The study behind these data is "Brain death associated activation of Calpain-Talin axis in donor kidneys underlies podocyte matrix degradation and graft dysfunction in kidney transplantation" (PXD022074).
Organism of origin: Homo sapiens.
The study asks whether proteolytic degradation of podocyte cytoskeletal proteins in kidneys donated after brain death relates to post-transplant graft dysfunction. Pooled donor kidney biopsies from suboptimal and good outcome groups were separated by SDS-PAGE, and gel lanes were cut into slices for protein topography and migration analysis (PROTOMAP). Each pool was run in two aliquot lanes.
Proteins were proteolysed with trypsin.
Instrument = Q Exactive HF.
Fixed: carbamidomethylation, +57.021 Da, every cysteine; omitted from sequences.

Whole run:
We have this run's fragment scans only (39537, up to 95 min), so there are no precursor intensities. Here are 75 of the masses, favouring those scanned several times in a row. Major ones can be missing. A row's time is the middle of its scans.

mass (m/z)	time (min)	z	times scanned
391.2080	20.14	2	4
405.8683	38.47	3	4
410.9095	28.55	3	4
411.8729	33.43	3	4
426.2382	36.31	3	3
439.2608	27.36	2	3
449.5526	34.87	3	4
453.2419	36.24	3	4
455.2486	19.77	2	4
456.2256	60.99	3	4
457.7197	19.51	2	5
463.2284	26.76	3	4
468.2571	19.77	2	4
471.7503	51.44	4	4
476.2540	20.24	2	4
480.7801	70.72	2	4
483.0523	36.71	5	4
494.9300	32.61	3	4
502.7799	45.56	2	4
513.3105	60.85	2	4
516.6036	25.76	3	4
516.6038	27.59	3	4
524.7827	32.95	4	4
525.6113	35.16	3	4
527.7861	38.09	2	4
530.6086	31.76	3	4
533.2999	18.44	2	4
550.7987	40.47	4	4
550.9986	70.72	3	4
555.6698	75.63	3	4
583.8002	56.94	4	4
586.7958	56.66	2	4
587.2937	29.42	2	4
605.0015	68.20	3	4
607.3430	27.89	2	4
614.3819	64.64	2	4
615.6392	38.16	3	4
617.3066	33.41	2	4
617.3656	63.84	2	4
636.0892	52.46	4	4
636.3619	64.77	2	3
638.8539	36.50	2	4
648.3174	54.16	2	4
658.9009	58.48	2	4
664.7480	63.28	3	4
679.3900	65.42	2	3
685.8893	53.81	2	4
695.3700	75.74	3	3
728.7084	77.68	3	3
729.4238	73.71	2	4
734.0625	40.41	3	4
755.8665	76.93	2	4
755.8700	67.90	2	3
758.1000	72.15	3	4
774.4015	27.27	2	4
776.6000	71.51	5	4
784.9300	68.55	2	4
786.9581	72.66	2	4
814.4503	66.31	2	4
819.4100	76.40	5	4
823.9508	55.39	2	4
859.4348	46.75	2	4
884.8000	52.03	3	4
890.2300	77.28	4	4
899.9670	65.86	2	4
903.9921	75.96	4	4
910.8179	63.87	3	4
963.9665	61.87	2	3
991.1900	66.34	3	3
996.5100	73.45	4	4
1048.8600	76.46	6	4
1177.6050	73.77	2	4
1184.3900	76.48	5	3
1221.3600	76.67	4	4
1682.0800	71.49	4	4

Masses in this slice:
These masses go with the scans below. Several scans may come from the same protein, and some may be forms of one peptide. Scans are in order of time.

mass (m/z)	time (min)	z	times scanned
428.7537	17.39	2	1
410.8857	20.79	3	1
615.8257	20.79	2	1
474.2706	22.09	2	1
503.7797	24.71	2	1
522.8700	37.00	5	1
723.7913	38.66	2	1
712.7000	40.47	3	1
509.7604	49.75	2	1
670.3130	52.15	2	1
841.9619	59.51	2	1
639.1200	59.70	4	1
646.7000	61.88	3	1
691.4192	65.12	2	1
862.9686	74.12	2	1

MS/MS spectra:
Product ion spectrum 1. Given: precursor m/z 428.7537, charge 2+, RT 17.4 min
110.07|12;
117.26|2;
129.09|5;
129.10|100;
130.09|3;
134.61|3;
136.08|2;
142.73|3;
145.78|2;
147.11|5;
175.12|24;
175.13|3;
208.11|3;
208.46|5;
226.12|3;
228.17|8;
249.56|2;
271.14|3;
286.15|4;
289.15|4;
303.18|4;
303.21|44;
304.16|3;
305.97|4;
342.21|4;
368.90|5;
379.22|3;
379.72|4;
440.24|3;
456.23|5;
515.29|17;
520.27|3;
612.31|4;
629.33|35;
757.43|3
Match: VKNPDKR (almost certain)
Annotation:
ion	m/z
y1	175.12
y2	303.21
y4	515.29
y5	629.33
y6	757.43
y6^2+	379.22
b2	228.17
b3	342.21
y5-NH3	612.31

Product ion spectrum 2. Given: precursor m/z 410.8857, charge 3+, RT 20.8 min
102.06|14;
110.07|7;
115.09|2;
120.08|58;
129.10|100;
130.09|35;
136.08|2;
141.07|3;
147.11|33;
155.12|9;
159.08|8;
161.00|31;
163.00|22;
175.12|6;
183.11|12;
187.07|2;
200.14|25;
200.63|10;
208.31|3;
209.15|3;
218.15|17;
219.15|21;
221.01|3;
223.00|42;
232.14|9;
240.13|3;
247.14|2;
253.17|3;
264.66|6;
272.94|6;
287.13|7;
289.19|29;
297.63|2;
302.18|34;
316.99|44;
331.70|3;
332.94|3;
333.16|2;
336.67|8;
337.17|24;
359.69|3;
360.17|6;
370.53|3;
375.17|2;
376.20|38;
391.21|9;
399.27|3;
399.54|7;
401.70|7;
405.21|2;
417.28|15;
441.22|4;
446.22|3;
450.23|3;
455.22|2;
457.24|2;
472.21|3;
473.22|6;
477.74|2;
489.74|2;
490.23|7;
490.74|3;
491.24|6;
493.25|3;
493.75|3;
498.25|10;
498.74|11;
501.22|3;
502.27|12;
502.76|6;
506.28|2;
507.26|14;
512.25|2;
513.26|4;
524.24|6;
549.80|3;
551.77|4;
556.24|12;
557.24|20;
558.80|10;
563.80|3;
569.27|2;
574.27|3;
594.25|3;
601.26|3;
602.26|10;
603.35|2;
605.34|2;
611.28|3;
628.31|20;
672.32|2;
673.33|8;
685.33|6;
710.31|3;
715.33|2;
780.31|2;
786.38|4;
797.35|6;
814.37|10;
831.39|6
Match: NLREDGEKAAK (almost certain)
Annotation:
ion	m/z
y1	147.11
y2	218.15
y3	289.19
y4	417.28
y4^2+	209.15
y6	603.35
y6^2+	302.18
y7^2+	359.69
y9^2+	502.27
y10^2+	558.80
b5	628.31
b6	685.33
b7	814.37
b9^2+	507.26
y1-H2O	129.10
y1-NH3	130.09
y4-H2O	399.27
y4-NH3^2+	200.63
y5-H2O^2+	264.66
y9-H2O^2+	493.25
y9-NH3^2+	493.75
y10-H2O^2+	549.80
b5-NH3	611.28
b7-NH3	797.35
b9-H2O^2+	498.25
b9-NH3^2+	498.74
a2	200.14
a7	786.38
precursor-NH3^3+	405.21
E immonium	102.06

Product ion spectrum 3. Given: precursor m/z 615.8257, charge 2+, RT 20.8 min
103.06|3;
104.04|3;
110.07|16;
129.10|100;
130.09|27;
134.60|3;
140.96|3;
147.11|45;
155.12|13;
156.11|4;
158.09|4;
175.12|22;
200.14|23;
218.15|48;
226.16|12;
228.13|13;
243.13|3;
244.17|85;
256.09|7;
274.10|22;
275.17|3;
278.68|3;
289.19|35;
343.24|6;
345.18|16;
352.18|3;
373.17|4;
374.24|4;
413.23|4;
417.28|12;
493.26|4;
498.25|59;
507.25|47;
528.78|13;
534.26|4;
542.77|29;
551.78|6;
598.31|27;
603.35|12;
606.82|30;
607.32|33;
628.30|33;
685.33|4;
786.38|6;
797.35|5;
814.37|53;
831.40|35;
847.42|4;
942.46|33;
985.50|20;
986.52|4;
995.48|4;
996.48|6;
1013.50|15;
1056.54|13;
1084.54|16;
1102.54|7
Same neutral mass as scan 2, at another charge and at about the same time. Shared peaks include scan 2's b6, b7, b9^2+, y1, y2, y3, y4 and y6.
Match: NLREDGEKAAK (almost certain)
Annotation:
ion	m/z
y1	147.11
y2	218.15
y3	289.19
y4	417.28
y6	603.35
y8	847.42
b2	228.13
b5	628.30
b6	685.33
b7	814.37
b8	942.46
b9	1013.50
b9^2+	507.25
b10	1084.54
b10^2+	542.77
y1-H2O	129.10
y1-NH3	130.09
y9-H2O	985.50
y9-H2O^2+	493.26
b7-NH3	797.35
b9-H2O	995.48
b9-NH3	996.48
b9-H2O^2+	498.25
b10-NH3^2+	534.26
a2	200.14
a7	786.38
a10	1056.54
precursor-H2O^2+	606.82
precursor-NH3^2+	607.32

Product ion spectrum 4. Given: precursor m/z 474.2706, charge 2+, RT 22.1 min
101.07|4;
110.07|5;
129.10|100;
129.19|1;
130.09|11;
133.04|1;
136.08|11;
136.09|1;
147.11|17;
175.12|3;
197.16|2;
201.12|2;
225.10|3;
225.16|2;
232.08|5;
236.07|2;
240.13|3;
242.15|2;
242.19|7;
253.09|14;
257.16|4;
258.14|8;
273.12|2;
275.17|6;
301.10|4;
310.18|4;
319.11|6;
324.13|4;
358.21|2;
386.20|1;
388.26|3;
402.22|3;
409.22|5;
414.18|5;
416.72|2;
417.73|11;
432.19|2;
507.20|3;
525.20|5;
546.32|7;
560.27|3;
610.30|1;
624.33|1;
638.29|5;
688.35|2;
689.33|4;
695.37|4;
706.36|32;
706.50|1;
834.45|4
Match: LKCASLQK (almost certain)
Annotation:
ion	m/z
y1	147.11
y2	275.17
y3	388.26
y5	546.32
y6	706.36
y7	834.45
y7^2+	417.73
b2	242.19
b3	402.22
y1-H2O	129.10
y1-NH3	130.09
y2-H2O	257.16
y2-NH3	258.14
y6-H2O	688.35
y6-NH3	689.33
y7-NH3^2+	409.22
b2-NH3	225.16
internal CAS-H2O	301.10
internal CAS	319.11
internal CASL	432.19
Q immonium	101.07
C(cam) immonium	133.04

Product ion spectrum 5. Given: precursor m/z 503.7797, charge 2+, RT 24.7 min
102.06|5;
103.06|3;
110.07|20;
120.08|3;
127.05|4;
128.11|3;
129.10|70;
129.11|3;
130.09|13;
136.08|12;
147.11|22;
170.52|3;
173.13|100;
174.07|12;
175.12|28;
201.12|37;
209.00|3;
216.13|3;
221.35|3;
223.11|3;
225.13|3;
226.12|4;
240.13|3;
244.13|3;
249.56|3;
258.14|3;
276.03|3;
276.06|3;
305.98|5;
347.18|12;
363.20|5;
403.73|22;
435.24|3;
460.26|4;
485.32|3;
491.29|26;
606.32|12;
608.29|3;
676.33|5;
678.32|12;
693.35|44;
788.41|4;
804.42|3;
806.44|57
Match: SILSDKTSR (almost certain)
Annotation:
ion	m/z
y1	175.12
y3	363.20
y4	491.29
y5	606.32
y6	693.35
y6^2+	347.18
y7	806.44
y7^2+	403.73
y8^2+	460.26
b2	201.12
y6-NH3	676.33
a2	173.13
R immonium	129.11

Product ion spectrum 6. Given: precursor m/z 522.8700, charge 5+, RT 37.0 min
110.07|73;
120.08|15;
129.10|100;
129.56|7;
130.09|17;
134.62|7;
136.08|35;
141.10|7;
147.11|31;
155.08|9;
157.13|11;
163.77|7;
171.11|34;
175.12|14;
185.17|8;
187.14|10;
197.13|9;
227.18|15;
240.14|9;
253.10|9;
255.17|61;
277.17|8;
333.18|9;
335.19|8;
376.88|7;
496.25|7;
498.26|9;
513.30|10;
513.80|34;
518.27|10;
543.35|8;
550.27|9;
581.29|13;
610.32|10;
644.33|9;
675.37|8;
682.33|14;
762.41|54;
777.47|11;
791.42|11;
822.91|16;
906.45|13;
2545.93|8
Match: no confident match

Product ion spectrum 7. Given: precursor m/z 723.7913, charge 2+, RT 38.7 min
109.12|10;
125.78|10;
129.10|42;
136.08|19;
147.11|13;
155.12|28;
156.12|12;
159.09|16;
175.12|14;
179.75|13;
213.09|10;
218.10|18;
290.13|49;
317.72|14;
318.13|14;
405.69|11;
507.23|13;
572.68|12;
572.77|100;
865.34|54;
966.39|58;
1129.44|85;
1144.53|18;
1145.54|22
Match: WMYTGGEDCTAR (highly likely)
Annotation:
ion	m/z
y1	175.12
y4	507.23
y8	865.34
y9	966.39
y10	1129.44
b2	318.13
a2	290.13
Y immonium	136.08
W immonium	159.09

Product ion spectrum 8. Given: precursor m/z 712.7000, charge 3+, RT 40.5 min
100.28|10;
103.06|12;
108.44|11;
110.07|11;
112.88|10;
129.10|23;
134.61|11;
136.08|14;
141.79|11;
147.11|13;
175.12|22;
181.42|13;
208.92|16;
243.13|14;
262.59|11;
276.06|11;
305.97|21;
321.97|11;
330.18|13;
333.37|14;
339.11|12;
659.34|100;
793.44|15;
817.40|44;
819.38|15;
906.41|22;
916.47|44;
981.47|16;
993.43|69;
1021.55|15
Match: ASGKESSGLVLLSSCPQTASR at M+1 (highly likely)
Annotation:
ion	m/z
y1	175.12
y6	659.34
y6^2+	330.18
y7	819.38
y8	906.41
y9	993.43
b9	817.40
b10	916.47

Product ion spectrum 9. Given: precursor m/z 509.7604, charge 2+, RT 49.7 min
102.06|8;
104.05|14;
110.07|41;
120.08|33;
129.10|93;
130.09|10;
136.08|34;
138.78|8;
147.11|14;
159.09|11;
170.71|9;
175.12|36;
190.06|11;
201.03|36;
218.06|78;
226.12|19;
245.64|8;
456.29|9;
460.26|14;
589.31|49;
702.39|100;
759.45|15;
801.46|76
Match: GCVLEWVR (almost certain)
Annotation:
ion	m/z
y1	175.12
y3	460.26
y4	589.31
y5	702.39
y6	801.46
b2	218.06
a2	190.06
E immonium	102.06
W immonium	159.09

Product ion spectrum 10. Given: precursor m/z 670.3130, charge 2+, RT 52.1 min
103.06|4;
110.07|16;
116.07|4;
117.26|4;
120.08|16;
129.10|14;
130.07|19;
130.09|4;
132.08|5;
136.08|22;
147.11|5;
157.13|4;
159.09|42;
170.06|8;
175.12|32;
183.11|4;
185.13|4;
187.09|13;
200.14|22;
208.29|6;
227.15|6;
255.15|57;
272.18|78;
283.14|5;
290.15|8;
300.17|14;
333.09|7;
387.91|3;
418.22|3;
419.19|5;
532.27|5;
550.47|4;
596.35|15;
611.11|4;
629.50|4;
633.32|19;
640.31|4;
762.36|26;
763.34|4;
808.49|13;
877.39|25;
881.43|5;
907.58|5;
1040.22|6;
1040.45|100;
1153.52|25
Match: WLYDETLEDR (almost certain)
Annotation:
ion	m/z
y1	175.12
y2	290.15
y3	419.19
y4	532.27
y5	633.32
y6	762.36
y7	877.39
y8	1040.45
y9	1153.52
b2	300.17
a2	272.18
Y immonium	136.08
W immonium	159.09

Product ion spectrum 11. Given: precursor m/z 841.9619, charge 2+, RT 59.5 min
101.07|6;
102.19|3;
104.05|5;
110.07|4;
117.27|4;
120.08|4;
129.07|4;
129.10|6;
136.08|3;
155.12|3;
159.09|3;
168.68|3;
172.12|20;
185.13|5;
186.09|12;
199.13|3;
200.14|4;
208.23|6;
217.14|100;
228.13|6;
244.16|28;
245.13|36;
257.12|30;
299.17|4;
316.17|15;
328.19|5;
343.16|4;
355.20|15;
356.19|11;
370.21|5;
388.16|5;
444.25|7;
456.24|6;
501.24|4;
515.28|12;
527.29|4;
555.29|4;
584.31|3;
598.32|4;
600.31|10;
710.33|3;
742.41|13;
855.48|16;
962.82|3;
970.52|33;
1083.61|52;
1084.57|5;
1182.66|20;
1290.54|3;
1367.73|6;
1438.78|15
Match: MIAGQVLDINLAAEPK (almost certain)
Annotation:
ion	m/z
y2	244.16
y4	444.25
y5	515.28
y7	742.41
y8	855.48
y9	970.52
y10	1083.61
y11	1182.66
y13	1367.73
y14	1438.78
b2	245.13
b3	316.17
b5	501.24
b6	600.31
y1-H2O	129.10
y3-H2O	355.20
a2	217.14
internal AG	129.07
internal IA	185.13
internal GQ	186.09
internal QV-CO	200.14
internal QV	228.13
internal AGQ	257.12
internal AGQV	356.19
internal IAGQ	370.21
internal QVLD	456.24
Q immonium	101.07
M immonium	104.05

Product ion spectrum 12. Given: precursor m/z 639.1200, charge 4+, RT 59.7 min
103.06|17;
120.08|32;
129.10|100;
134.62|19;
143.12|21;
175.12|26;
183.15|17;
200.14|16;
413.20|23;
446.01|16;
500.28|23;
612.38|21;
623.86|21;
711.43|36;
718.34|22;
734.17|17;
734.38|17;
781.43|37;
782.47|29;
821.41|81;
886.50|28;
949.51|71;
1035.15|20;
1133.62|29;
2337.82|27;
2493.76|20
Match: VAAKLEVAPISDIIAIKSPDTFVR (highly likely)
Annotation:
ion	m/z
y1	175.12
y6	734.38
y7	821.41
y8	949.51
y10	1133.62
y11^2+	623.86
y14^2+	781.43
y16^2+	886.50
b6	612.38
b7	711.43
b8	782.47
a2	143.12
internal AK	200.14
internal PISD	413.20
F immonium	120.08

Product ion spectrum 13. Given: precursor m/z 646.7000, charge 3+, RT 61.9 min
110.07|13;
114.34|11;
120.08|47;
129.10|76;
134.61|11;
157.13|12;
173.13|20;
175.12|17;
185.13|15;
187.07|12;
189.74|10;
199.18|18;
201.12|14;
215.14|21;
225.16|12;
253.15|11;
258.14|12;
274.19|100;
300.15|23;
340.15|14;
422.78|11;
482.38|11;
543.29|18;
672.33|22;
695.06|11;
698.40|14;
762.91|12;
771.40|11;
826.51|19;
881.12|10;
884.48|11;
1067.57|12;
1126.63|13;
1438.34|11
Match: ADLLEAQALKLVEGPDVR at M+1 (almost certain)
Annotation:
ion	m/z
y1	175.12
y2	274.19
y5	543.29
y6	672.33
y7	771.40
y8	884.48
y13^2+	698.40
y14^2+	762.91
b2	187.07
b3	300.15

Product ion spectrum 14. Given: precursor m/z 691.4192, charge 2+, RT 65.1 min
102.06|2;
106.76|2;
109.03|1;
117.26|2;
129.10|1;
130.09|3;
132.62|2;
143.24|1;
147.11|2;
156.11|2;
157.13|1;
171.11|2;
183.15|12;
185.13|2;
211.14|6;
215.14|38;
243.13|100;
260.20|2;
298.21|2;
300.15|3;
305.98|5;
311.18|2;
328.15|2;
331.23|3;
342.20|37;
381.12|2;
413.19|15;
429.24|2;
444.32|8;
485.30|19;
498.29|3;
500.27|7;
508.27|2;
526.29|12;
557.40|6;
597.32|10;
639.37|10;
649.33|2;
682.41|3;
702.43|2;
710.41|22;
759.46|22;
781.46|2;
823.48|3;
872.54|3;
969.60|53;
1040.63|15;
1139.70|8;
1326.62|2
Match: LEVAPISDIIAIK (almost certain)
Annotation:
ion	m/z
y1	147.11
y2	260.20
y3	331.23
y4	444.32
y5	557.40
y7	759.46
y8	872.54
y9	969.60
y9^2+	485.30
y10	1040.63
y11	1139.70
b2	243.13
b3	342.20
b7	710.41
y1-H2O	129.10
y1-NH3	130.09
a2	215.14
precursor-H2O^2+	682.41
internal IA-CO	157.13
internal VA	171.11
internal PI-CO	183.15
internal IA	185.13
internal PI	211.14
internal IIA	298.21
internal EVA	300.15
internal ISDI	429.24
internal PISDI	526.29
internal PISDII	639.37
E immonium	102.06

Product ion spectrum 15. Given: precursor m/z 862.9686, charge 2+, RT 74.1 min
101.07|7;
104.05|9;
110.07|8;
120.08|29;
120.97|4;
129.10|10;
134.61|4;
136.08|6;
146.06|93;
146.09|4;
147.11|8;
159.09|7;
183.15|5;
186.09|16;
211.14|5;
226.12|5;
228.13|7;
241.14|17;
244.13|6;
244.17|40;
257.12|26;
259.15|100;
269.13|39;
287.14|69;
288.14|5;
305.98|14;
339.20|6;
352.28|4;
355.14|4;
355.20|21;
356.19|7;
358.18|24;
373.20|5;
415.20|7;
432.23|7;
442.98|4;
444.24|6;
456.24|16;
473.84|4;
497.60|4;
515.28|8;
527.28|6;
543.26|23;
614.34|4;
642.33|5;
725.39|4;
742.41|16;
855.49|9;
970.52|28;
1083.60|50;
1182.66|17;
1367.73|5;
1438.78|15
Against scan 11, this peptide measures about 42.01 Da heavier. Shared peaks include that scan's y5, y7, y8, y9, y10, y11, y13 and y14. Shifted by that mass: that scan's b2 to 287.14, b3 to 358.18, b5 to 543.26, b6 to 642.33.
Match: (+26)-M(ox)IAGQVLDINLAAEPK (more likely than not)
Annotation:
ion	m/z
y1	147.11
y2	244.17
y3	373.20
y4	444.24
y5	515.28
y7	742.41
y8	855.49
y9	970.52
y10	1083.60
y11	1182.66
y13	1367.73
y14	1438.78
b2	287.14
b3	358.18
b4	415.20
b5	543.26
b6	642.33
y1-H2O	129.10
y3-H2O	355.20
y7-NH3	725.39
b2-H2O	269.13
a1	146.06
a2	259.15
internal GQ	186.09
internal QV	228.13
internal AGQ	257.12
internal AGQV	356.19
internal QVLD	456.24
Q immonium	101.07
M immonium	104.05

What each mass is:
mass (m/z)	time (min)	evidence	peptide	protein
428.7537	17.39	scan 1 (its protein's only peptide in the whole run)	VKNPDKR	SNX4 (rests on one peptide)
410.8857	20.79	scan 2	NLREDGEKAAK	GNAI3
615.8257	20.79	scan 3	NLREDGEKAAK	GNAI3
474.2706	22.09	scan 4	LKCASLQK	ALB
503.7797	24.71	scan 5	SILSDKTSR	SLC30A7
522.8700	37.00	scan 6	unknown	-
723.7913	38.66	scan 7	WMYTGGEDCTAR	MLST8
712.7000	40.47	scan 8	ASGKESSGLVLLSSCPQTASR at M+1	RPUSD3
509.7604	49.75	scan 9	GCVLEWVR	PLBD2
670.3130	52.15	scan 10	WLYDETLEDR	TFB2M
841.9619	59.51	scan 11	MIAGQVLDINLAAEPK	HNRNPC
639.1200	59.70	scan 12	VAAKLEVAPISDIIAIKSPDTFVR	ETFA
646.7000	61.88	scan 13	ADLLEAQALKLVEGPDVR at M+1	MLYCD
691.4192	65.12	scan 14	LEVAPISDIIAIK	ETFA
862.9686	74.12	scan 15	(+26)-M(ox)IAGQVLDINLAAEPK (uncertain)	HNRNPC, if the peptide is right

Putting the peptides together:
- Scans 12 and 14: 2 peptides of Electron transfer flavoprotein subunit alpha, mitochondrial (ETFA, P13804). These scans cover residues 123-146 of its 333 residues.